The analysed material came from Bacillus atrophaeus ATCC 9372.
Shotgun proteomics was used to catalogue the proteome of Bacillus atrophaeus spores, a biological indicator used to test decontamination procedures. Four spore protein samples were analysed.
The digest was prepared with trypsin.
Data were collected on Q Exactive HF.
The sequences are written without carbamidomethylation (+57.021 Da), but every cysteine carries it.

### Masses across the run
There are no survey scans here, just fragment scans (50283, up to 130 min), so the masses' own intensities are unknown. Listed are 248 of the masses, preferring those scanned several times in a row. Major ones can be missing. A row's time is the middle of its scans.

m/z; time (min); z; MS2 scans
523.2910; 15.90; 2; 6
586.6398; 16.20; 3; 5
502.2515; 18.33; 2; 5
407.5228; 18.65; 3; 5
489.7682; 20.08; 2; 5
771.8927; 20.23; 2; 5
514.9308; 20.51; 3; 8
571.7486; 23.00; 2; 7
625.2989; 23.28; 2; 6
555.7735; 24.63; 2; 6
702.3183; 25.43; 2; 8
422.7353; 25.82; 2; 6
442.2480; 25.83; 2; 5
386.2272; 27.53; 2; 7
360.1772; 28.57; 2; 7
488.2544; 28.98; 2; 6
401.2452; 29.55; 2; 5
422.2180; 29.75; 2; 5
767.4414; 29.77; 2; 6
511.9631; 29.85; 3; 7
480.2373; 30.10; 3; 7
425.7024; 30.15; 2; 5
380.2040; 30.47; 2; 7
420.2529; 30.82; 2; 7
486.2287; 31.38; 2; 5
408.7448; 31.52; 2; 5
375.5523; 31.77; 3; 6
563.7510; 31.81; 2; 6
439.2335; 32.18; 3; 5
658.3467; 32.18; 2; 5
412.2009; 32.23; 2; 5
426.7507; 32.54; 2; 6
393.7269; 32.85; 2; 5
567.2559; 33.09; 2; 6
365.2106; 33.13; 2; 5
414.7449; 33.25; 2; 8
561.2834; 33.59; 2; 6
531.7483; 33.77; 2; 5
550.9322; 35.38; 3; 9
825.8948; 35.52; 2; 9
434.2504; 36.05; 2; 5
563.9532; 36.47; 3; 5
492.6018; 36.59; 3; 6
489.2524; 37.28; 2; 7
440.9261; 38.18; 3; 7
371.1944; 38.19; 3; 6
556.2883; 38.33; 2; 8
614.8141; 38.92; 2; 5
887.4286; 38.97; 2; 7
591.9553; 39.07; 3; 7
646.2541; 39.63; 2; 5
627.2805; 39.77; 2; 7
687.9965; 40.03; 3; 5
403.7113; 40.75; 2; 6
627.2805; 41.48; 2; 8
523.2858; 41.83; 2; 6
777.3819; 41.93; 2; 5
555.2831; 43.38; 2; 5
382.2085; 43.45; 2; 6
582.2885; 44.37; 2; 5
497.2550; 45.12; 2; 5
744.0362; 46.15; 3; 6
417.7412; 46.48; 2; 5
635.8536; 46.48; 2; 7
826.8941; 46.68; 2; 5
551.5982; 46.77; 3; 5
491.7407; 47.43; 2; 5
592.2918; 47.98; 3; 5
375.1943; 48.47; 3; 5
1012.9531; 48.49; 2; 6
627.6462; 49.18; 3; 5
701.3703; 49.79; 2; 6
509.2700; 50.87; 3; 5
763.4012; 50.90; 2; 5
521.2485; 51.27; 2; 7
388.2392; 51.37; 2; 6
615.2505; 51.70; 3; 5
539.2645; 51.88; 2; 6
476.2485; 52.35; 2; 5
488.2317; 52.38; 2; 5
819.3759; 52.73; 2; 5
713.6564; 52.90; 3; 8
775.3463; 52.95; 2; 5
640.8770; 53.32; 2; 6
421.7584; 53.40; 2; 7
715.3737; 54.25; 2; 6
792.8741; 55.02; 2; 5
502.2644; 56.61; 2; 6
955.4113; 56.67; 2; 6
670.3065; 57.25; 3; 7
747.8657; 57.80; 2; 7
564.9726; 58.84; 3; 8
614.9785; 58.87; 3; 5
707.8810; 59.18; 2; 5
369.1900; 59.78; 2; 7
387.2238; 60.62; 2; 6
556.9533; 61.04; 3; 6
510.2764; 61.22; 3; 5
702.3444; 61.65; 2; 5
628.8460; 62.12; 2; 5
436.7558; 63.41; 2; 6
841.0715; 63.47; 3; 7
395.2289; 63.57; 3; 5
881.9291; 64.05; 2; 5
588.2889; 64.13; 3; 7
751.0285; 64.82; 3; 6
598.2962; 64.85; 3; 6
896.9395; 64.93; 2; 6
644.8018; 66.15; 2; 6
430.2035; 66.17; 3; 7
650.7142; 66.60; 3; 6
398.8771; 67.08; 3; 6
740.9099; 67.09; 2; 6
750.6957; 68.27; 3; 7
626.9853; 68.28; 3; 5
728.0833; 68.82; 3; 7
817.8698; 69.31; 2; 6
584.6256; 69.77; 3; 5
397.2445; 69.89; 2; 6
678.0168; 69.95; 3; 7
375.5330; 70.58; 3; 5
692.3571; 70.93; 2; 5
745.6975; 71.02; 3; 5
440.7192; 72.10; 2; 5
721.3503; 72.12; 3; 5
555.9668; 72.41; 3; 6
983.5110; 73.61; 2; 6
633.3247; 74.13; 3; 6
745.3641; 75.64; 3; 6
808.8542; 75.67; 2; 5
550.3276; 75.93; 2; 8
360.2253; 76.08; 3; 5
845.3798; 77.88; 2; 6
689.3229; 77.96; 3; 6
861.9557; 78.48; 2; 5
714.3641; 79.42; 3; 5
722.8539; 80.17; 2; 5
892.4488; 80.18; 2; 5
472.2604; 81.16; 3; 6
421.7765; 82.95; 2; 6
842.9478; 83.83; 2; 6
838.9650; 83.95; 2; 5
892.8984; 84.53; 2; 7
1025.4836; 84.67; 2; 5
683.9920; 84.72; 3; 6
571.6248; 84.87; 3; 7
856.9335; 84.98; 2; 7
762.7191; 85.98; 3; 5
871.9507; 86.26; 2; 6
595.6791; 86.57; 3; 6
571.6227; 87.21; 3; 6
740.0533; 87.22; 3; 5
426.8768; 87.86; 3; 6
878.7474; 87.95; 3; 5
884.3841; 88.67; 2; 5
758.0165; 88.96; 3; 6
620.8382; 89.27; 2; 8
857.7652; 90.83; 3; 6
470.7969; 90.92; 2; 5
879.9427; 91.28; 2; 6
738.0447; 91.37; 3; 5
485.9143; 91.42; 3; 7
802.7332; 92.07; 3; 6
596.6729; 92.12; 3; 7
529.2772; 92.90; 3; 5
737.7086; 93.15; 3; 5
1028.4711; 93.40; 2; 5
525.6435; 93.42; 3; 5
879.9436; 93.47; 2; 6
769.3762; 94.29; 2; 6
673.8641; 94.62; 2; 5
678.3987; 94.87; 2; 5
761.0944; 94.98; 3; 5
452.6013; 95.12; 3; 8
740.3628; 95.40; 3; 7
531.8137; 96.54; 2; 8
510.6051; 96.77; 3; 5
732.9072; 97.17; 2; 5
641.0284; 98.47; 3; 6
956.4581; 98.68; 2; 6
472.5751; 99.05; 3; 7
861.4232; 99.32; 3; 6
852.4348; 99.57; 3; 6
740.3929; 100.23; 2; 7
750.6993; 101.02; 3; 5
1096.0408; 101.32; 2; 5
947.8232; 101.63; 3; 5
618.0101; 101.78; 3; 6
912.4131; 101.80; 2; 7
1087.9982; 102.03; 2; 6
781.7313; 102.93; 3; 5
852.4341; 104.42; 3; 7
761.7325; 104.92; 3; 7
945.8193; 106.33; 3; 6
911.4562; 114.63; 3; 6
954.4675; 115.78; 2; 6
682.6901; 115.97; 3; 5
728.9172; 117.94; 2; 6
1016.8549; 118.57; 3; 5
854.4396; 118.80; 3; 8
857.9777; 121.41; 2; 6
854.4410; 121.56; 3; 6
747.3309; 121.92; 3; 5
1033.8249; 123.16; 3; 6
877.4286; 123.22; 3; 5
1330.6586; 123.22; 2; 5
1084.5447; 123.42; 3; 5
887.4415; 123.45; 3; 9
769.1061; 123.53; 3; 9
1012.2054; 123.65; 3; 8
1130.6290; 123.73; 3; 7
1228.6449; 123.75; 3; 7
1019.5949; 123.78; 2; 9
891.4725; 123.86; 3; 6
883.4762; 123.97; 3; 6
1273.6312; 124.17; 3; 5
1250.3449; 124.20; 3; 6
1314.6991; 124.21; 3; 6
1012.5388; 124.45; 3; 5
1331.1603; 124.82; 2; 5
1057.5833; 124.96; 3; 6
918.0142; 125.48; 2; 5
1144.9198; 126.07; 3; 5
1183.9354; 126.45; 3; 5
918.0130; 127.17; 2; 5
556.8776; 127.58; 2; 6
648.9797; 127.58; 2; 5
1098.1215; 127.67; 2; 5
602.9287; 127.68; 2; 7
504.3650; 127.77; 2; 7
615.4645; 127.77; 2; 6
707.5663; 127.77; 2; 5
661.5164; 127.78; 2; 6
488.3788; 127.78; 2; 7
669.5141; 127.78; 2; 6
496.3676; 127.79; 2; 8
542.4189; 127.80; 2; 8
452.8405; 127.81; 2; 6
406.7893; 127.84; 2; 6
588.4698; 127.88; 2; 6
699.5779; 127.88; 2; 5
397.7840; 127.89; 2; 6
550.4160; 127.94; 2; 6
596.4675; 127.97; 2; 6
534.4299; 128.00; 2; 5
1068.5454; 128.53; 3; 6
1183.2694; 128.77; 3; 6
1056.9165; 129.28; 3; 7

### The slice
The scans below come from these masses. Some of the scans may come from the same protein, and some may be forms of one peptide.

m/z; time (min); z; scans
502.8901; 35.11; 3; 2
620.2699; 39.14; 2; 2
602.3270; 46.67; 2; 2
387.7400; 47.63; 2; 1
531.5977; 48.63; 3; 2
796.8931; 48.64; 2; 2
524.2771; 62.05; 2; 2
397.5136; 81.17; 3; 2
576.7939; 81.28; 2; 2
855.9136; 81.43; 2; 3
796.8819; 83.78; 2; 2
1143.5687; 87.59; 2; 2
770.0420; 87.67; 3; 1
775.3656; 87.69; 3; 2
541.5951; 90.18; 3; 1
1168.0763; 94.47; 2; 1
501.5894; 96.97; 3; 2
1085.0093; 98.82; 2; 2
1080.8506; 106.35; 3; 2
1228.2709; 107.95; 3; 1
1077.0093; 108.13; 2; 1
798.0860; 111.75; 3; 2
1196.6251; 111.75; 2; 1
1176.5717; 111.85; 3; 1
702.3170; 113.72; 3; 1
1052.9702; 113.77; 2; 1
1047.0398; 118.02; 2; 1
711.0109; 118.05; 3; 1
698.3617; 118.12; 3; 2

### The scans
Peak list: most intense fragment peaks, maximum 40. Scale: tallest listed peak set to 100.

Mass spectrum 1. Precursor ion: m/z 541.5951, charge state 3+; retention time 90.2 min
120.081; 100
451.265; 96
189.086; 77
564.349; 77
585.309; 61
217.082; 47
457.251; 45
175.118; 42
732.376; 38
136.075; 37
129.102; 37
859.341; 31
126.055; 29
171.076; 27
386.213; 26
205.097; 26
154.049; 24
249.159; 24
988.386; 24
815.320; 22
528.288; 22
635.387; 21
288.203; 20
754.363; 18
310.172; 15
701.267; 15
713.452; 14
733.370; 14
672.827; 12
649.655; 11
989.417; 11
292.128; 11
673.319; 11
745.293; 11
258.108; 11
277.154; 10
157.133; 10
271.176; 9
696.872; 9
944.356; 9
Labelled peaks:
y_1 175.118
y_2 288.203
y_3 451.265
y_4 564.349
y_5 635.387
b_2 277.154
b_6 745.293
b_7 859.341
b_8 988.386
y_2-NH3 271.176
a_2 249.159
imm Y 136.075
Peptide matches: {"IYDTVENEAIYIR with an aluminium ion in place of three protons (+23.958 Da) (unlocalised)": "90%"}

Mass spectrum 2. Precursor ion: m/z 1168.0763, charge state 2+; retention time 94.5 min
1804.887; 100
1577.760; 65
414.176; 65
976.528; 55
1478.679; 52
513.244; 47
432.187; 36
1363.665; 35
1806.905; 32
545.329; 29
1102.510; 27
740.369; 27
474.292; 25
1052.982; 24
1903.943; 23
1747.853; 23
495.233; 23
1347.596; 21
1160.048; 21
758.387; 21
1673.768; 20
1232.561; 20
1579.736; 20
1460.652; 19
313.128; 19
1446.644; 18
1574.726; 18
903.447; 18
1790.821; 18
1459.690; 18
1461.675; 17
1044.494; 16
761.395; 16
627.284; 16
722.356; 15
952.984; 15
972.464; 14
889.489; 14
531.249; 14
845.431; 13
Labelled peaks:
y_4 474.292
y_5 545.329
y_7 761.395
y_8 889.489
y_9 976.528
y_13 1363.665
y_14 1478.679
y_15 1577.760
y_17 1747.853
y_18 1804.887
y_19 1903.943
b_4 432.187
b_5 531.249
b_8 758.387
b_10 972.464
b_15 1446.644
b_16 1574.726
b_18 1790.821
b_21++ 1052.982
b_22++ 1102.510
y_14-H2O 1460.652
y_14-NH3 1461.675
b_3-H2O 313.128
b_4-H2O 414.176
b_5-H2O 513.244
b_7-H2O 627.284
b_8-H2O 740.369
b_21-NH3++ 1044.494
Peptide matches: {"GSWTVGGIVDNSADSKTDAKDVI": "99%"}

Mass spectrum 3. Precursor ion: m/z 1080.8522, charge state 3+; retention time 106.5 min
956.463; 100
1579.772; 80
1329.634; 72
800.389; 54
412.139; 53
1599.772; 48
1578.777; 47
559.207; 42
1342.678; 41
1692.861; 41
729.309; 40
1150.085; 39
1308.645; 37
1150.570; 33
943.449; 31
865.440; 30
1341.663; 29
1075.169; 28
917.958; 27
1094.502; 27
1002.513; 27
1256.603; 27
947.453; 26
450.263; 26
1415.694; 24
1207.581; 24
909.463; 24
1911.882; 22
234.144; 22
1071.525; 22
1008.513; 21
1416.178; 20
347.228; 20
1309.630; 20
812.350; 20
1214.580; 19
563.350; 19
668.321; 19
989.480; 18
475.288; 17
Labelled peaks:
y_2 234.144
y_3 347.228
y_4 475.288
y_7 865.440
y_9 1094.502
y_10 1207.581
y_11 1308.645
y_14 1599.772
y_14++ 800.389
y_17 1911.882
y_17++ 956.463
y_23++ 1256.603
y_25++ 1341.663
b_3 412.139
b_4 559.207
b_6 729.309
b_8 943.449
b_11 1214.580
b_12 1329.634
y_17-H2O++ 947.453
b_7-H2O 812.350
precursor-NH3+++ 1075.169
Peptide matches: {"NCHFGITISAIDPTNPGHTLNDNFEQLSK": "99%"}

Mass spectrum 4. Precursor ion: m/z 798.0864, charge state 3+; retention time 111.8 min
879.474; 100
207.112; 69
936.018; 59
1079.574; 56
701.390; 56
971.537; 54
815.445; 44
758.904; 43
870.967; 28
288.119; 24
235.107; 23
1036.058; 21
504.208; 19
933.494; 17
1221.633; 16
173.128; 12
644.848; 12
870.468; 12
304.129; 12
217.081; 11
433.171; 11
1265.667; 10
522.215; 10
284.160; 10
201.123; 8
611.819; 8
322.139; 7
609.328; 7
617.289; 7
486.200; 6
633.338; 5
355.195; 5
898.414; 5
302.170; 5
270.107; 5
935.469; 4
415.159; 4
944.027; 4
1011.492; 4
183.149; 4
Labelled peaks:
y_9 933.494
y_11++ 609.328
y_12++ 644.848
y_13++ 701.390
y_14++ 758.904
y_15++ 815.445
y_16++ 879.474
y_17++ 936.018
y_18++ 971.537
y_19++ 1036.058
y_20++ 1079.574
b_2 235.107
b_3 322.139
b_5 522.215
y_16-H2O++ 870.468
y_16-NH3++ 870.967
b_3-H2O 304.129
b_4-H2O 433.171
b_5-H2O 504.208
b_6-H2O 617.289
a_2 207.112
internal SE 217.081
internal SEA-H2O 270.107
internal SEA 288.119
Peptide matches: {"SFSEAIQIDLAQRPGVFGPFGR": "99%"}

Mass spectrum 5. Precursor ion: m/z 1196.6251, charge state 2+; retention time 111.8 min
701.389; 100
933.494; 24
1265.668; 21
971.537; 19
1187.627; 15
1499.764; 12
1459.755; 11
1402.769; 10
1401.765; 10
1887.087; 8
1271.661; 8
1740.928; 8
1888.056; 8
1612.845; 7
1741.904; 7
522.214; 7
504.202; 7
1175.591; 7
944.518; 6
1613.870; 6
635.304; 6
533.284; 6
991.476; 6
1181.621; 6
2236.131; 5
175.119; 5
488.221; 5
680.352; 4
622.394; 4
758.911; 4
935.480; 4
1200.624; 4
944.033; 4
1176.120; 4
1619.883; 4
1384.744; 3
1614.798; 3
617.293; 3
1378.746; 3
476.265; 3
The same neutral mass as scan 4, at another charge and at about the same time. Shared peaks include that scan's b_5, y_9, y_13++, y_14++ and y_18++.
Labelled peaks:
y_1 175.119
y_4 476.265
y_5 533.284
y_6 680.352
y_9 933.494
y_13 1401.765
y_13++ 701.389
y_14++ 758.911
y_18++ 971.537
b_5 522.214
b_6 635.304
b_9 991.476
b_11 1175.591
b_13 1459.755
y_11-NH3 1200.624
y_12-NH3 1271.661
y_13-NH3 1384.744
y_14-NH3 1499.764
y_16-NH3 1740.928
b_6-H2O 617.293
precursor-H2O++ 1187.627
y_13 iso1 1402.769
Peptide matches: {"SFSEAIQIDLAQRPGVFGPFGR": "99%"}

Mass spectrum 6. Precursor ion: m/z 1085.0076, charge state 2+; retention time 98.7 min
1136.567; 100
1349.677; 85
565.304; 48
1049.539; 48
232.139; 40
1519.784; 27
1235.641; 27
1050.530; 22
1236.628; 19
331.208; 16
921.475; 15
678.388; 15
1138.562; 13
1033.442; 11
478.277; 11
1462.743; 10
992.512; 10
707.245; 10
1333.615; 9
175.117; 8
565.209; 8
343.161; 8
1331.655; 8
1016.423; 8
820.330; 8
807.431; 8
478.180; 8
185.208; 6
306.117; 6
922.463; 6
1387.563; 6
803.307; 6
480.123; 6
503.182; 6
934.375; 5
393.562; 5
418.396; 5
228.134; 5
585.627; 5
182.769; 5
Labelled peaks:
y_1 175.117
y_2 232.139
y_3 331.208
y_4 478.277
y_5 565.304
y_6 678.388
y_7 807.431
y_8 921.475
y_9 992.512
y_10 1049.539
y_11 1136.567
y_12 1235.641
y_13 1349.677
y_14 1462.743
y_15 1519.784
b_2 228.134
b_3 343.161
b_4 503.182
b_6 707.245
b_7 820.330
b_8 934.375
b_9 1033.442
y_13-H2O 1331.655
b_7-NH3 803.307
b_9-NH3 1016.423
internal CM(+15.99)GI 478.180
internal DCM(+15.99)G 480.123
Peptide matches: {"LNDCM(+15.99)GINVSGANEISFVGR": "99%"}

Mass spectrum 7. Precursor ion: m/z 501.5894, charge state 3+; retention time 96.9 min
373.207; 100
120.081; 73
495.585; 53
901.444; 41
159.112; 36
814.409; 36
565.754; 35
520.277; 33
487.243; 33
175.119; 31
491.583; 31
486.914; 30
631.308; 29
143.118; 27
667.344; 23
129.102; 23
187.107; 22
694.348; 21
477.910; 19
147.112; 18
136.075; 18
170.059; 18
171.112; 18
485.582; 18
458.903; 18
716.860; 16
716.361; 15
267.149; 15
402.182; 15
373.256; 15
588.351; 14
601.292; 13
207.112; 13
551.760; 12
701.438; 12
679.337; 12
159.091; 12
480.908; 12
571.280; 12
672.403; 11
Labelled peaks:
y_1 175.119
y_3 373.256
y_11++ 631.308
y_12+++ 458.903
y_13++ 716.361
y_13+++ 477.910
y_12-NH3++ 679.337
precursor-H2O+++ 495.585
imm Y 136.075
y_13++ iso1 716.860
Peptide matches: {"AGIYITSSVAEVVR with a calcium ion in place of two protons (+37.947 Da) (unlocalised)": "25%", "other": "75%"}

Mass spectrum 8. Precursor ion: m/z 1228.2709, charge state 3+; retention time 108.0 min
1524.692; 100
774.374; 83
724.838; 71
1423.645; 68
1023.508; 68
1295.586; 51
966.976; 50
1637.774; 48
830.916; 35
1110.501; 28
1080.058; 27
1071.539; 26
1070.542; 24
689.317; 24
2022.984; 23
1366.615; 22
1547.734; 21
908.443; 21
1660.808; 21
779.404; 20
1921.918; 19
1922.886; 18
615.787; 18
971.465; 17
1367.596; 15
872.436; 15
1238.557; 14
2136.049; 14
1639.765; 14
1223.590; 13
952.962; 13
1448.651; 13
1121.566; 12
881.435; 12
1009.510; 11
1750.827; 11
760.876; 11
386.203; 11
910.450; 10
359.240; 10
Labelled peaks:
y_3 359.240
y_7 779.404
y_8 908.443
y_10 1110.501
y_11 1238.557
y_12 1295.586
y_13 1366.615
y_14 1423.645
y_15 1524.692
y_16 1637.774
y_17 1750.827
y_19 1921.918
y_20 2022.984
y_21 2136.049
b_8 971.465
b_9 1070.542
b_10++ 615.787
b_11++ 689.317
b_12 1448.651
b_12++ 724.838
b_13 1547.734
b_13++ 774.374
b_14 1660.808
b_14++ 830.916
b_15++ 881.435
b_17++ 966.976
b_18++ 1023.508
b_19++ 1080.058
y_19-NH3++ 952.962
b_15-H2O++ 872.436
b_19-NH3++ 1071.539
b_20-H2O++ 1121.566
internal ITGN 386.203
Peptide matches: {"RYGIEQSHVCFAVITGNLITGAGQSDEGAYEAIR": "99%"}

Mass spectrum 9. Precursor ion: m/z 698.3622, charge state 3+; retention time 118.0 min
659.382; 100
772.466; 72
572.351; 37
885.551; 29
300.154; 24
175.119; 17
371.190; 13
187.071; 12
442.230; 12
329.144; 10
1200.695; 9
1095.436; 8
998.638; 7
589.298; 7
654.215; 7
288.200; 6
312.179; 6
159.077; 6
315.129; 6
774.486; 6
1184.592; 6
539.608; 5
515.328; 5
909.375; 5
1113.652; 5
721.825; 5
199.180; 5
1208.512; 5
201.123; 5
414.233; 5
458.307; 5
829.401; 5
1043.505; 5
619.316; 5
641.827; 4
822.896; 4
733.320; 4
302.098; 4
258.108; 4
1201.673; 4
Labelled peaks:
y_1 175.119
y_2 288.200
y_4 515.328
y_5 572.351
y_6 659.382
y_7 772.466
y_8 885.551
y_9 998.638
y_10 1113.652
y_11 1200.695
b_2 187.071
b_3 300.154
b_4 371.190
b_5 442.230
b_6 589.298
b_11 1095.436
b_12 1208.512
a_2 159.077
a_5 414.233
internal IS 201.123
Peptide matches: {"DAIAAFGSCSDLLISGNLIR": "99%"}

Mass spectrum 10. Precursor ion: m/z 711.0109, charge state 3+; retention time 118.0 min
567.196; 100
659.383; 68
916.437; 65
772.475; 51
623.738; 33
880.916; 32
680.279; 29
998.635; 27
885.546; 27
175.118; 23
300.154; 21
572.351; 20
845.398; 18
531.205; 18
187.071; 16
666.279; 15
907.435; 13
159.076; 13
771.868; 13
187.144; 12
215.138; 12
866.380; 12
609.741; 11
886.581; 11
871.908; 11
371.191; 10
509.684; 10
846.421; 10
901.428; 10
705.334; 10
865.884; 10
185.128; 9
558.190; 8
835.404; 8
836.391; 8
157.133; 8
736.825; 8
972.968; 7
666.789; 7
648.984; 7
Compared with scan 9, this peptide measures about 37.95 Da heavier. The peaks in common include that scan's b_3, b_4, y_1, y_5, y_6, y_7, y_8 and y_9.
Labelled peaks:
y_1 175.118
y_5 572.351
y_6 659.383
y_7 772.475
y_8 885.546
y_9 998.635
y_14++ 771.868
y_15++ 845.398
y_16++ 880.916
y_17++ 916.437
y_18++ 972.968
y_18+++ 648.984
b_2 187.071
b_3 300.154
b_4 371.191
y_15-H2O++ 836.391
y_16-H2O++ 871.908
y_17-H2O++ 907.435
a_2 159.076
precursor-NH3+++ 705.334
internal AI-CO 157.133
internal AI 185.128
Peptide matches: {"DAIAAFGSCSDLLISGNLIR with a calcium ion in place of two protons (+37.947 Da) (unlocalised)": "90%"}

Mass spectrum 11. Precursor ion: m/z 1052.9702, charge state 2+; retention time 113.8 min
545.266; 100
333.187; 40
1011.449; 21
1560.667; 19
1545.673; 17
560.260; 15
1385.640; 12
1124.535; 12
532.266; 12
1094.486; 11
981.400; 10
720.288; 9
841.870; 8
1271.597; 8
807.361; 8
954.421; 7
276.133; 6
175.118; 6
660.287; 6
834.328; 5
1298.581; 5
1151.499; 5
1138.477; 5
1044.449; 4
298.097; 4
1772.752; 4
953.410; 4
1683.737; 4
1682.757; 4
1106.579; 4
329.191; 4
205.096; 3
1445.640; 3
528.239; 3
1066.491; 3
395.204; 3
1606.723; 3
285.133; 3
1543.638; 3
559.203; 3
Labelled peaks:
y_1 175.118
y_3 333.187
y_5 545.266
y_6 660.287
y_7 807.361
y_8 954.421
y_9 1011.449
y_10 1124.535
y_11 1271.597
y_12 1385.640
y_13 1545.673
y_14++ 841.870
b_2 205.096
b_3 276.133
b_5 560.260
b_6 720.288
b_7 834.328
b_8 981.400
b_9 1094.486
b_10 1151.499
b_11 1298.581
b_12 1445.640
b_13 1560.667
b_15 1772.752
y_5-NH3 528.239
b_13-NH3 1543.638
a_5 532.266
a_8 953.410
a_9 1066.491
precursor-NH3++ 1044.449
internal FH 285.133
internal HC 298.097
internal FHCN 559.203
Peptide matches: {"FGAFHCNFLGFFDPDGTR": "99%"}

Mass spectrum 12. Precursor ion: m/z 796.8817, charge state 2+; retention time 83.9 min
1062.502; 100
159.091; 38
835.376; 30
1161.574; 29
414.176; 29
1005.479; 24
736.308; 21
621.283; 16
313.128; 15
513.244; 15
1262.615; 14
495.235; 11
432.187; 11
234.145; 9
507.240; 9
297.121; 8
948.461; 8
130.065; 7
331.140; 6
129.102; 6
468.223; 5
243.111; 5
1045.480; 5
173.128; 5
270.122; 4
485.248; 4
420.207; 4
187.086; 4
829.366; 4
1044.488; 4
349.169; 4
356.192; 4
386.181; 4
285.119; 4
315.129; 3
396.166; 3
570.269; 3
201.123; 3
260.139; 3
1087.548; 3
Compared with scan 2, this peptide measures about 742.39 Da lighter. Recurring here: that scan's b_4. Shifted by that mass: that scan's y_9 to 234.145 (y_2 here), y_13 to 621.283 (y_6 here), y_15 to 835.376 (y_8 here), y_17 to 1005.479 (y_10 here), y_18 to 1062.502 (y_11 here).
Labelled peaks:
y_2 234.145
y_3 349.169
y_4 420.207
y_5 507.240
y_6 621.283
y_7 736.308
y_8 835.376
y_9 948.461
y_10 1005.479
y_11 1062.502
y_12 1161.574
y_13 1262.615
b_3 331.140
b_4 432.187
y_1-H2O 129.102
y_11-H2O 1044.488
y_11-NH3 1045.480
b_3-H2O 313.128
b_4-H2O 414.176
b_5-H2O 513.244
b_6-H2O 570.269
internal TV-CO 173.128
internal TV 201.123
imm W 159.091
Peptide matches: {"GSWTVGGIVDNSADSK": "99%"}

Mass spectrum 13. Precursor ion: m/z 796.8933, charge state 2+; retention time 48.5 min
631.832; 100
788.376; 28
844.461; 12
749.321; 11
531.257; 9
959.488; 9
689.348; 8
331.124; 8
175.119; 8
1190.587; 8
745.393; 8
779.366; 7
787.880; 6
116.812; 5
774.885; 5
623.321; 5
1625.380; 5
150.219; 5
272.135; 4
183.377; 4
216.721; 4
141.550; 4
Labelled peaks:
y_1 175.119
y_4 531.257
y_6 745.393
y_7 844.461
y_8 959.488
y_10++ 631.832
y_11++ 689.348
b_3 331.124
b_6 749.321
b_10 1190.587
y_2-NH3 272.135
y_10-NH3++ 623.321
precursor-H2O++ 787.880
precursor-NH3++ 788.376
Peptide matches: {"SQDFRDVTIQNNR": "99%"}

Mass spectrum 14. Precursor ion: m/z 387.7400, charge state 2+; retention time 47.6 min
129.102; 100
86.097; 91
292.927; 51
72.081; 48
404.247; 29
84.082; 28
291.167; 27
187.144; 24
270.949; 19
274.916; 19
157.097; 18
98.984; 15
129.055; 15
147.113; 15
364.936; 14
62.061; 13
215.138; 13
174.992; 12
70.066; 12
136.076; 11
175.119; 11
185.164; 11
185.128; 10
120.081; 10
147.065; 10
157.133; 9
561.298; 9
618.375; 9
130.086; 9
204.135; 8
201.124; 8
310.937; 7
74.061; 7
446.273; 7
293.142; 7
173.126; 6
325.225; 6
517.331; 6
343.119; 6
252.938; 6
Labelled peaks:
y_1 147.113
y_2 204.135
y_3 291.167
y_4 404.247
y_5 517.331
y_6 618.375
b_2 157.097
y_1-NH3 130.086
a_2 129.102
internal TI-CO 187.144
internal VT 201.124
internal TI 215.138
imm V 72.081
imm T 74.061
imm K-NH3 84.082
imm L/I 86.097
Peptide matches: {"GVTILSGK": "99%"}

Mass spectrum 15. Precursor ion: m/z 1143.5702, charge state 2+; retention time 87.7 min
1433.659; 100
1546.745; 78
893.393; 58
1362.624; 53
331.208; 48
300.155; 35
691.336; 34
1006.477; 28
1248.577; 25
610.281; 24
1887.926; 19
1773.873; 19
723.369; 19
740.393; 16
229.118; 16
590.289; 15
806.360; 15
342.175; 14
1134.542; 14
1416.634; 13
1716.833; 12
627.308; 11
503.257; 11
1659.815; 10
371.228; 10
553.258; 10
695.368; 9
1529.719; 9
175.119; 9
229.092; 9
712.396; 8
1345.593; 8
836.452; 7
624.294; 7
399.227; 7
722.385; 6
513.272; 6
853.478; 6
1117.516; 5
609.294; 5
Labelled peaks:
y_1 175.119
y_3 331.208
y_5 503.257
y_6 590.289
y_7 691.336
y_8 806.360
y_9 893.393
y_10 1006.477
y_11 1134.542
y_12 1248.577
y_13 1362.624
y_14 1433.659
y_15 1546.745
y_16 1659.815
y_17 1716.833
y_18 1773.873
y_19 1887.926
b_2 229.118
b_3 300.155
b_4 399.227
b_5 513.272
b_7 627.308
b_8 740.393
b_9 853.478
y_11-NH3 1117.516
y_13-NH3 1345.593
y_14-NH3 1416.634
y_15-NH3 1529.719
b_6-NH3 553.258
b_7-H2O 609.294
b_7-NH3 610.281
b_8-H2O 722.385
b_8-NH3 723.369
b_9-NH3 836.452
a_4 371.228
a_8 712.396
internal NN 229.092
internal AVNG 342.175
Peptide matches: {"LDAVNGGIIANNQISDTSGDGVR": "99%"}

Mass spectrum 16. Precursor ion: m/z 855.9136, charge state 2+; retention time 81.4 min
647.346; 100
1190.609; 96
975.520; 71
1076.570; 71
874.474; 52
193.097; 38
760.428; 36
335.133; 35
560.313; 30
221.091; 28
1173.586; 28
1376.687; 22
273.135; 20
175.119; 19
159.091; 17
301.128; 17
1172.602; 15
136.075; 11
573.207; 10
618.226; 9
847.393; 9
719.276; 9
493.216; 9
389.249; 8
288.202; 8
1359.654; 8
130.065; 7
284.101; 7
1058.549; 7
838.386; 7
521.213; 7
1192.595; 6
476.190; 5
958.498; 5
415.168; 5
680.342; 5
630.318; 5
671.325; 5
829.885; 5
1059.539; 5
Labelled peaks:
y_1 175.119
y_2 288.202
y_3 389.249
y_5 560.313
y_6 647.346
y_7 760.428
y_8 874.474
y_9 975.520
y_10 1076.570
y_11 1190.609
y_12 1376.687
b_2 221.091
b_3 335.133
b_4 521.213
y_6-NH3 630.318
y_9-NH3 958.498
y_10-H2O 1058.549
y_10-NH3 1059.539
y_11-H2O 1172.602
y_11-NH3 1173.586
y_12-NH3 1359.654
b_5-NH3 618.226
b_6-NH3 719.276
a_2 193.097
a_4 493.216
precursor-NH3++ 847.393
internal NW-CO 273.135
internal NW 301.128
internal NWN 415.168
imm Y 136.075
imm W 159.091
Peptide matches: {"GYNWNTTNISGNTLR": "99%"}

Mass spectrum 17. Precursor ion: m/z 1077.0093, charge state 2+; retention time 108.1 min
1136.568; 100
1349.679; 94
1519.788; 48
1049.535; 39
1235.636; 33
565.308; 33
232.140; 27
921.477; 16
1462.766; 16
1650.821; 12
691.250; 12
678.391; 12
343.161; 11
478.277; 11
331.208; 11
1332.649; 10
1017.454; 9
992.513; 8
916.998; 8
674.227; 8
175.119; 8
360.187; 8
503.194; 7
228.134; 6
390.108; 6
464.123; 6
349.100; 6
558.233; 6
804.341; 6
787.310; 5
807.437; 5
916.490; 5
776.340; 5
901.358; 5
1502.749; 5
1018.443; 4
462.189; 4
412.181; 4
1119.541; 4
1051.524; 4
Compared with scan 6, the neutral mass is about 16.00 Da lighter. Recurring here: scan 6's y_8, y_9, y_10, y_11, y_12, y_13, y_14 and y_15. Shifted by that mass: scan 6's b_6 to 691.250, b_7 to 804.341, b_9 to 1017.454.
Labelled peaks:
y_1 175.119
y_2 232.140
y_3 331.208
y_4 478.277
y_5 565.308
y_6 678.391
y_7 807.437
y_8 921.477
y_9 992.513
y_10 1049.535
y_11 1136.568
y_12 1235.636
y_13 1349.679
y_14 1462.766
y_15 1519.788
y_16 1650.821
b_2 228.134
b_3 343.161
b_4 503.194
b_6 691.250
b_7 804.341
b_9 1017.454
y_11-NH3 1119.541
y_13-NH3 1332.649
y_15-NH3 1502.749
b_6-NH3 674.227
b_7-NH3 787.310
b_8-NH3 901.358
a_7 776.340
internal CMG 349.100
internal NDC 390.108
internal DCMG 464.123
Peptide matches: {"LNDCMGINVSGANEISFVGR": "99%"}

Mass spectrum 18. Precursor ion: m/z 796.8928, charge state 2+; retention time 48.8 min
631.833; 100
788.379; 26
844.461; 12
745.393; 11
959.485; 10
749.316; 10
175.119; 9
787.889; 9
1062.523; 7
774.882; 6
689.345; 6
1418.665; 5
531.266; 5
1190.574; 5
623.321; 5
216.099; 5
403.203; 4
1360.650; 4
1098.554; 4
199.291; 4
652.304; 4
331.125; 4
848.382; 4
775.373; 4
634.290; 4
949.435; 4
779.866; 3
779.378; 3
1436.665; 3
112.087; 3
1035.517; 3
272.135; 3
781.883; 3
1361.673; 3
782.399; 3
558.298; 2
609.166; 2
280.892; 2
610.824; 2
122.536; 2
Same precursor as scan 13 and at about the same time. The peaks in common include that scan's b_10, y_1, y_4, y_6, y_7, y_8, y_10++ and y_11++.
Labelled peaks:
y_1 175.119
y_3 403.203
y_4 531.266
y_6 745.393
y_7 844.461
y_8 959.485
y_9++ 558.298
y_10++ 631.833
y_11++ 689.345
b_2 216.099
b_3 331.125
b_5 634.290
b_6 749.316
b_7 848.382
b_8 949.435
b_9 1062.523
b_10 1190.574
b_12 1418.665
y_2-NH3 272.135
y_9-NH3 1098.554
y_10-NH3++ 623.321
y_11-NH3 1360.650
precursor-H2O++ 787.889
precursor-NH3++ 788.379
imm R-NH3 112.087
Peptide matches: {"SQDFRDVTIQNNR": "99%"}

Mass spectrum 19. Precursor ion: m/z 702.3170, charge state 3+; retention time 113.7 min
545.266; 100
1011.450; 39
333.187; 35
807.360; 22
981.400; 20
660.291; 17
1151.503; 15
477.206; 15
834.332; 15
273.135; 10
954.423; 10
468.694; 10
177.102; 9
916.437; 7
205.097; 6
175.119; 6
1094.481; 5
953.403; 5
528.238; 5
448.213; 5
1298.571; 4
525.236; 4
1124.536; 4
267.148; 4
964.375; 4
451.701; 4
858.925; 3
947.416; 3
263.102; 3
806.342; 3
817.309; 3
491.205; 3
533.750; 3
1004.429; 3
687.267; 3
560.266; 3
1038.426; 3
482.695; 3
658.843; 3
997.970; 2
The same neutral mass as scan 11, in a different charge state and at about the same time. Recurring here: that scan's y_1, y_3, y_5, y_6, y_7, y_8, y_9 and y_10.
Labelled peaks:
y_1 175.119
y_3 333.187
y_4 448.213
y_5 545.266
y_5++ 273.135
y_6 660.291
y_7 807.360
y_8 954.423
y_9 1011.450
y_10 1124.536
b_2 205.097
b_5 560.266
b_7 834.332
b_8 981.400
b_8++ 491.205
b_9 1094.481
b_10 1151.503
b_11 1298.571
y_5-NH3 528.238
b_7-NH3 817.309
b_8-NH3 964.375
b_8-NH3++ 482.695
a_2 177.102
a_7 806.342
a_8 953.403
internal FD 263.102
Peptide matches: {"FGAFHCNFLGFFDPDGTR": "99%"}

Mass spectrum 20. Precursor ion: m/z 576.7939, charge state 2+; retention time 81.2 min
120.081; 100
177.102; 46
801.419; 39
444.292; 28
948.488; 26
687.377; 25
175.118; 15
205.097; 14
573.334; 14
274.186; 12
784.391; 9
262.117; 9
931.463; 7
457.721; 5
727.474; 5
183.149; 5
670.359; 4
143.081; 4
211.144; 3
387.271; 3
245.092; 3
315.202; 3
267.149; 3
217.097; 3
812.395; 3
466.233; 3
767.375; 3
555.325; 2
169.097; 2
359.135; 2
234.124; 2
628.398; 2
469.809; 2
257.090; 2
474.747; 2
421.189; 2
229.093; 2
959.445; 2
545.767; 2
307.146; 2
Labelled peaks:
y_1 175.118
y_2 274.186
y_3 387.271
y_4 444.292
y_5 573.334
y_6 687.377
y_7 801.419
y_8 948.488
y_8++ 474.747
b_2 205.097
y_5-H2O 555.325
y_7-NH3 784.391
y_8-NH3 931.463
y_8-NH3++ 466.233
a_2 177.102
internal NN 229.093
internal FN-CO 234.124
internal FN 262.117
imm F 120.081
Peptide matches: {"GFFNNEGIVR": "99%"}

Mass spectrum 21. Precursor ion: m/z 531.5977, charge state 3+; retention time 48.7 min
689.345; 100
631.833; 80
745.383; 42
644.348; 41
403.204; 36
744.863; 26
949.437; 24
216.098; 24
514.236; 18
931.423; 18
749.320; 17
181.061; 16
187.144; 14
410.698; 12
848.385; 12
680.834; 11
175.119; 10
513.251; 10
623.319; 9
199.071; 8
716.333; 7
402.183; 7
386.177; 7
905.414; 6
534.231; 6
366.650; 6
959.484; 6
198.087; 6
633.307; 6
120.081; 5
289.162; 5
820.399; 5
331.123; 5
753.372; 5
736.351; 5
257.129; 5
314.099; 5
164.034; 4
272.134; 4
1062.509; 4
Same neutral mass as scan 18, in a different charge state and at about the same time. Shared peaks include that scan's b_8, b_9, y_1, y_3, y_6, y_8, y_10++ and y_11++.
Labelled peaks:
y_1 175.119
y_2 289.162
y_3 403.204
y_5 644.348
y_6 745.383
y_8 959.484
y_10++ 631.833
y_11++ 689.345
y_12++ 753.372
b_2 216.098
b_3 331.123
b_6 749.320
b_7 848.385
b_8 949.437
b_9 1062.509
y_2-NH3 272.134
y_3-NH3 386.177
y_4-H2O 513.251
y_4-NH3 514.236
y_10-NH3++ 623.319
y_11-NH3++ 680.834
y_12-NH3++ 744.863
b_2-H2O 198.087
b_2-NH3 199.071
b_3-NH3 314.099
b_6-NH3++ 366.650
b_8-H2O 931.423
a_7 820.399
internal DFRD 534.231
imm F 120.081
Peptide matches: {"SQDFRDVTIQNNR": "99%"}

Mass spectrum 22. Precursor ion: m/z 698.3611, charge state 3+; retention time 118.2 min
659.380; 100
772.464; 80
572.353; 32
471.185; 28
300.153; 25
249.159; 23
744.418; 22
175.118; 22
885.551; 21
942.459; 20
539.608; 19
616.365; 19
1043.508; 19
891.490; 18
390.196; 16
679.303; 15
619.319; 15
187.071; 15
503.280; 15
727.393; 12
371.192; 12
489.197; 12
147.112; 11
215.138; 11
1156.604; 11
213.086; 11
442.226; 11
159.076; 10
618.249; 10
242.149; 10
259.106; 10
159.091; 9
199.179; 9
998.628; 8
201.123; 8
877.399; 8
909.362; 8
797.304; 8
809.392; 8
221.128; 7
The same precursor as scan 9 and at about the same time. The peaks in common include scan 9's b_4, b_5, y_1, y_5, y_6, y_7, y_8 and y_9.
Labelled peaks:
y_1 175.118
y_5 572.353
y_6 659.380
y_7 772.464
y_8 885.551
y_9 998.628
b_2 187.071
b_3 300.153
b_4 371.192
b_5 442.226
a_2 159.076
internal IS 201.123
Peptide matches: {"DAIAAFGSCSDLLISGNLIR": "99%"}

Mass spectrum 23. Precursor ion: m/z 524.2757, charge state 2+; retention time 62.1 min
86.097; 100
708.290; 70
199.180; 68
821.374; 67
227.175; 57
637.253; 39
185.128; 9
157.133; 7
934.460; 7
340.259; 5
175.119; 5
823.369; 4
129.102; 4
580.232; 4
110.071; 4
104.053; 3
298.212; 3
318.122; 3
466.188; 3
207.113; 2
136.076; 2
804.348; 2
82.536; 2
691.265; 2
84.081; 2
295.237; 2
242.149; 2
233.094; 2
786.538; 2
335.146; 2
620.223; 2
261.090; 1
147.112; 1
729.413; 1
Labelled peaks:
y_1 175.119
y_2 335.146
y_3 466.188
y_4 580.232
y_5 637.253
y_6 708.290
y_7 821.374
y_8 934.460
b_2 227.175
b_3 340.259
y_2-NH3 318.122
y_5-NH3 620.223
y_6-NH3 691.265
y_7-NH3 804.348
a_2 199.180
internal IA-CO 157.133
internal IA 185.128
internal IAG 242.149
internal LIA 298.212
imm L/I 86.097
imm M 104.053
Peptide matches: {"ILIAGNMCR": "99%"}

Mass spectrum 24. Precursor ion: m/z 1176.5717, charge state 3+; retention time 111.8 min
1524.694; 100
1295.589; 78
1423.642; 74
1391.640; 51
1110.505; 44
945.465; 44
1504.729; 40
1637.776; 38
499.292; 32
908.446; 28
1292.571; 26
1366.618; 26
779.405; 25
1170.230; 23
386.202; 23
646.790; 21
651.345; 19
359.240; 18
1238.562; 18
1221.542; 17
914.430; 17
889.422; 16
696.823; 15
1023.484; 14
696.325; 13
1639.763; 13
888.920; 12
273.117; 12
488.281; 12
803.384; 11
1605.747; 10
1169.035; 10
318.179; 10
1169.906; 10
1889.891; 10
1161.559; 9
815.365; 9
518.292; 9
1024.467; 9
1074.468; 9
Labelled peaks:
y_3 359.240
y_4 488.281
y_5 651.345
y_7 779.405
y_8 908.446
y_10 1110.505
y_11 1238.562
y_12 1295.589
y_13 1366.618
y_14 1423.642
y_15 1524.694
y_16 1637.776
b_7 815.365
b_8 914.430
b_9 1074.468
b_10 1221.542
b_11 1292.571
b_11++ 646.790
b_12 1391.640
b_12++ 696.325
b_13 1504.729
b_14++ 803.384
b_16++ 888.920
b_17++ 945.465
precursor-H2O+++ 1170.230
internal TGN 273.117
internal FAV 318.179
internal ITGN 386.202
b_12++ iso1 696.823
b_16++ iso1 889.422
Peptide matches: {"YGIEQSHVCFAVITGNLITGAGQSDEGAYEAIR picked at isotope +1": "99%"}

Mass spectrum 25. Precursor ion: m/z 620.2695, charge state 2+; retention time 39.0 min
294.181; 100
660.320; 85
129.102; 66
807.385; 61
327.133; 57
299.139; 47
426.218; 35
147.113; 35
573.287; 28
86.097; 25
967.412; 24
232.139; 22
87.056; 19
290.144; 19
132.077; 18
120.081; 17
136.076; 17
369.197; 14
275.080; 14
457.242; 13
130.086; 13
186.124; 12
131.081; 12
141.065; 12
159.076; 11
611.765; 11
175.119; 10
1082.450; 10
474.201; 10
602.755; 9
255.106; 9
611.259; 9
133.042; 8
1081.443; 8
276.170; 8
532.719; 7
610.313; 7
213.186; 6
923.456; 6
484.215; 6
Labelled peaks:
y_1 175.119
y_2 232.139
y_3 369.197
y_4 426.218
y_5 573.287
y_6 660.320
y_7 807.385
y_8 967.412
y_8++ 484.215
y_9 1081.443
b_2 159.076
y_9-NH3++ 532.719
b_2-H2O 141.065
b_3-H2O 255.106
a_2 131.081
precursor-H2O++ 611.259
internal NC 275.080
imm N 87.056
imm F 120.081
imm C(cam) 133.042
precursor-H2O++ iso1 611.765
y_9 iso1 1082.450
Peptide matches: {"GTNCFSFGHGR": "99%"}

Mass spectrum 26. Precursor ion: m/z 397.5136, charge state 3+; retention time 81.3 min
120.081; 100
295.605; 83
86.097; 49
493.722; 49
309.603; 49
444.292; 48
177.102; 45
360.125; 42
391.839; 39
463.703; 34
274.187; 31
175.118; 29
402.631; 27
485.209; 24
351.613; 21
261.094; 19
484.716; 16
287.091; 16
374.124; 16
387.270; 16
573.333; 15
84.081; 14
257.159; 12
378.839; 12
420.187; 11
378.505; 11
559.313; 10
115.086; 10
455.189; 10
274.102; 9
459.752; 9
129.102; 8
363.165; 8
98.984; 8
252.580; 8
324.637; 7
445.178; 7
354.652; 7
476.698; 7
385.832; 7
Against scan 20, this peptide measures about 37.95 Da heavier. The peaks in common include scan 20's y_1, y_2, y_3 and y_4. Moved by the same mass, divided by the ion's charge: scan 20's y_8++ to 493.722.
Labelled peaks:
y_1 175.118
y_2 274.187
y_3 387.270
y_4 444.292
y_6++ 363.165
y_7++ 420.187
y_8++ 493.722
y_9+++ 378.505
y_2-NH3 257.159
y_6-NH3++ 354.652
y_8-H2O++ 484.716
y_8-NH3++ 485.209
a_2 177.102
precursor-NH3+++ 391.839
imm L/I 86.097
imm F 120.081
y_9+++ iso1 378.839
Peptide matches: {"GFFNNEGIVR with a calcium ion in place of two protons (+37.947 Da) (unlocalised)": "90%"}

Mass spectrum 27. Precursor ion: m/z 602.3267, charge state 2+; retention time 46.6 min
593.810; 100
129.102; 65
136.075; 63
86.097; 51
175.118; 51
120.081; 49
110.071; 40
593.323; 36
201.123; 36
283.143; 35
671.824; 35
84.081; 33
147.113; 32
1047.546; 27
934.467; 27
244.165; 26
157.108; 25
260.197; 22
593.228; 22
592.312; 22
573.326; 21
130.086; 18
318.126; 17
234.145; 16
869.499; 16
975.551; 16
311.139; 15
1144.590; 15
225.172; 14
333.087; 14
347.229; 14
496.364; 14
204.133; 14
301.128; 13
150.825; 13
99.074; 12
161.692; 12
Against scan 23, the neutral mass is about 156.10 Da heavier. Shared peaks include that scan's y_1 and y_8. Moved by the same mass: scan 23's b_3 to 496.364 (b_4 here).
Labelled peaks:
y_1 175.118
y_8 934.467
y_9 1047.546
b_4 496.364
b_8 869.499
y_1-H2O 157.108
y_2-NH3 318.126
precursor-H2O++ 593.323
precursor-NH3++ 593.810
imm L/I 86.097
Peptide matches: {"RILIAGNMCR": "99%"}

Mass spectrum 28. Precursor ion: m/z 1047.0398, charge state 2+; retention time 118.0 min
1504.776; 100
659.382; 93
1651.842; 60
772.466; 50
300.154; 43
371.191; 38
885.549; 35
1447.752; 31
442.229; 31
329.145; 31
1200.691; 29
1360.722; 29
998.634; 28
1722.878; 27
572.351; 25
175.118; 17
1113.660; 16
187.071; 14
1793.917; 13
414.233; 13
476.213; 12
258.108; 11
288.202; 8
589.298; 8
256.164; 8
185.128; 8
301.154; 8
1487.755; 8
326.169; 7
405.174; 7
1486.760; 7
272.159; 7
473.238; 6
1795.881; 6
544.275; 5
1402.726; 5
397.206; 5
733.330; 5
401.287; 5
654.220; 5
The same neutral mass as scan 9, in a different charge state and at about the same time. The peaks in common include that scan's y_2, y_5, y_6, y_7, y_8, y_9, y_10 and y_11.
Labelled peaks:
y_1 175.118
y_2 288.202
y_3 401.287
y_5 572.351
y_6 659.382
y_7 772.466
y_8 885.549
y_9 998.634
y_10 1113.660
y_11 1200.691
y_12 1360.722
y_13 1447.752
y_14 1504.776
y_15 1651.842
y_16 1722.878
y_17 1793.917
b_2 187.071
b_3 300.154
b_4 371.191
b_5 442.229
b_6 589.298
y_14-H2O 1486.760
y_14-NH3 1487.755
a_3 272.159
a_5 414.233
internal AI 185.128
internal AIA 256.164
Peptide matches: {"DAIAAFGSCSDLLISGNLIR": "99%"}

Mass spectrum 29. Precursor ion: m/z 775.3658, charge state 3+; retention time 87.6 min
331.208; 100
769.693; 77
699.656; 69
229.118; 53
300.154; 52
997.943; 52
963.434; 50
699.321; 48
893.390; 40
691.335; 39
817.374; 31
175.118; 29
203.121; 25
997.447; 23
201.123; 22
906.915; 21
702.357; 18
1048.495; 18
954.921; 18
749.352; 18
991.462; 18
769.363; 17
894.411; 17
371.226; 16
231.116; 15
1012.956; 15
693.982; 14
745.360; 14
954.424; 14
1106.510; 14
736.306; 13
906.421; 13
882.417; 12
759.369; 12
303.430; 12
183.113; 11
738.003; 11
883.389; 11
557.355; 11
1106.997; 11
Labelled peaks:
y_1 175.118
y_3 331.208
y_7 691.335
y_14++ 736.306
y_19++ 963.434
y_21+++ 699.321
b_2 229.118
b_3 300.154
y_19-H2O++ 954.424
y_19-NH3++ 954.921
a_2 201.123
precursor-H2O+++ 769.363
precursor-NH3+++ 769.693
y_21+++ iso1 699.656
Peptide matches: {"LDAVNGGIIANNQISDTSGDGVR, carrying a calcium ion in place of two protons (+37.947 Da) at an undetermined site": "40%", "other": "60%"}

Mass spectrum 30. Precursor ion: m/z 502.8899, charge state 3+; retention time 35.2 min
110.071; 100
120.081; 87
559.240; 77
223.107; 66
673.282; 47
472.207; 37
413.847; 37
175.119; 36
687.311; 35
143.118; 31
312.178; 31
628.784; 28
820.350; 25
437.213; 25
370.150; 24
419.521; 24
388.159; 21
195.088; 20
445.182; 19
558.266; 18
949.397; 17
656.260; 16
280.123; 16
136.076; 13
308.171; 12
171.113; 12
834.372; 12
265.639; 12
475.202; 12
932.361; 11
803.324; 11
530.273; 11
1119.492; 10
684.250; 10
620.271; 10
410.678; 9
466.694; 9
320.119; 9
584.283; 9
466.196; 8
Labelled peaks:
y_1 175.119
y_2 312.178
y_3 472.207
y_4 559.240
y_4++ 280.123
y_5 673.282
y_6 820.350
y_6++ 410.678
y_7 949.397
y_7++ 475.202
y_9 1119.492
y_10++ 628.784
y_10+++ 419.521
b_3 388.159
b_4 445.182
b_5 558.266
b_6 687.311
b_7 834.372
y_5-NH3 656.260
y_6-NH3 803.324
y_7-NH3 932.361
y_7-NH3++ 466.694
y_10-NH3++ 620.271
b_3-H2O 370.150
b_8-NH3++ 466.196
a_2 223.107
a_5 530.273
internal GI-CO 143.118
internal GI 171.113
internal HG 195.088
internal HGI 308.171
internal HGIE 437.213
imm H 110.071
imm F 120.081
imm Y 136.076
Peptide matches: {"SYHGIEFNSCHR": "99%"}

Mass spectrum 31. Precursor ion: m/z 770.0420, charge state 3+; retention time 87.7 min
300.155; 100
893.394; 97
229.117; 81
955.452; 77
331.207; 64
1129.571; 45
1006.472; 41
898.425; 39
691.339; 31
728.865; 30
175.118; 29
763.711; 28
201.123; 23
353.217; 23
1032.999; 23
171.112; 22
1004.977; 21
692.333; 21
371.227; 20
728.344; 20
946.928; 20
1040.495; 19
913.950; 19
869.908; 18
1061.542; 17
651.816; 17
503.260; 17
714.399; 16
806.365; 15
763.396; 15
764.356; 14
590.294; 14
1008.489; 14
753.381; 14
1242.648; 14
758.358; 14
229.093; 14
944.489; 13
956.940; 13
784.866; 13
Labelled peaks: -
Peptide matches: not identified

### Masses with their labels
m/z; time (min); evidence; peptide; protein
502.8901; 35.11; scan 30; SYHGIEFNSCHR; Uncharacterized protein (A0ABM5LV06)
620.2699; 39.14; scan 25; GTNCFSFGHGR; Uncharacterized protein (A0ABM5LV06)
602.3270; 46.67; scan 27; RILIAGNMCR; Uncharacterized protein (A0ABM5LV06)
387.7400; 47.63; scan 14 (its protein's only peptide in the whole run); GVTILSGK; Efflux transporter (A0ABM5M2E5) (rests on one peptide)
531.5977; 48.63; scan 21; SQDFRDVTIQNNR; Uncharacterized protein (A0ABM5LV06)
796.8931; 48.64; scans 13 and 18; SQDFRDVTIQNNR; Uncharacterized protein (A0ABM5LV06)
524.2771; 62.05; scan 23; ILIAGNMCR; Uncharacterized protein (A0ABM5LV06)
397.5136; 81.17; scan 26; GFFNNEGIVR with a calcium ion in place of two protons (+37.947 Da); the site is not settled; Uncharacterized protein (A0ABM5LV06)
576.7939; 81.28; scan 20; GFFNNEGIVR; Uncharacterized protein (A0ABM5LV06)
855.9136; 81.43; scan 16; GYNWNTTNISGNTLR; Uncharacterized protein (A0ABM5LV06)
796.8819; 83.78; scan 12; GSWTVGGIVDNSADSK; Uncharacterized protein (A0ABM5LV06)
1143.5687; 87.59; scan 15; LDAVNGGIIANNQISDTSGDGVR; Uncharacterized protein (A0ABM5LV06)
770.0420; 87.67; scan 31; unknown; -
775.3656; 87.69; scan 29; LDAVNGGIIANNQISDTSGDGVR with a calcium ion in place of two protons (+37.947 Da); the site is not settled (only a guess); Uncharacterized protein (A0ABM5LV06), if the peptide is right
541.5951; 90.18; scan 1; IYDTVENEAIYIR plus an aluminium ion in place of three protons (+23.958 Da), site not determined; Uncharacterized protein (A0ABM5LV06)
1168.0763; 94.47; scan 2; GSWTVGGIVDNSADSKTDAKDVI; Uncharacterized protein (A0ABM5LV06)
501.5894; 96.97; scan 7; AGIYITSSVAEVVR and a calcium ion in place of two protons (+37.947 Da), position not fixed by the fragments (only a guess); Uncharacterized protein (A0ABM5LV06), if the peptide is right
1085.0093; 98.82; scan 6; LNDCM(+15.99)GINVSGANEISFVGR; Uncharacterized protein (A0ABM5LV06)
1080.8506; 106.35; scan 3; NCHFGITISAIDPTNPGHTLNDNFEQLSK; Uncharacterized protein (A0ABM5LV06)
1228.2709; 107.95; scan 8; RYGIEQSHVCFAVITGNLITGAGQSDEGAYEAIR; Uncharacterized protein (A0ABM5LV06)
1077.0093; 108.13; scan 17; LNDCMGINVSGANEISFVGR; Uncharacterized protein (A0ABM5LV06)
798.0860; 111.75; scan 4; SFSEAIQIDLAQRPGVFGPFGR; Uncharacterized protein (A0ABM5LV06)
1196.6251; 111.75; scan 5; SFSEAIQIDLAQRPGVFGPFGR; Uncharacterized protein (A0ABM5LV06)
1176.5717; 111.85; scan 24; YGIEQSHVCFAVITGNLITGAGQSDEGAYEAIR picked at isotope +1; Uncharacterized protein (A0ABM5LV06)
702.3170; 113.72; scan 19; FGAFHCNFLGFFDPDGTR; Uncharacterized protein (A0ABM5LV06)
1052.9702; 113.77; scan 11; FGAFHCNFLGFFDPDGTR; Uncharacterized protein (A0ABM5LV06)
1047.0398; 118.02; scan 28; DAIAAFGSCSDLLISGNLIR; Uncharacterized protein (A0ABM5LV06)
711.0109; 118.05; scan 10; DAIAAFGSCSDLLISGNLIR with a calcium ion in place of two protons (+37.947 Da); the site is not settled; Uncharacterized protein (A0ABM5LV06)
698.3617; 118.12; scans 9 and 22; DAIAAFGSCSDLLISGNLIR; Uncharacterized protein (A0ABM5LV06)

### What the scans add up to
- Scans 1, 2, 3, 4, 5, 6, 8, 9, 10, 11, 12, 13, 15, 16, 17, 18, 19, 20, 21, 22, 23, 24, 25, 26, 27, 28 and 30: 18 peptides of Uncharacterized protein (BATR1942_03655, A0ABM5LV06). These scans cover residues 230-240, 254-305, 367-446, 468-530, 534-567, 574-583 and 614-636 of its 636 residues. Scans 7 and 29 may belong here too.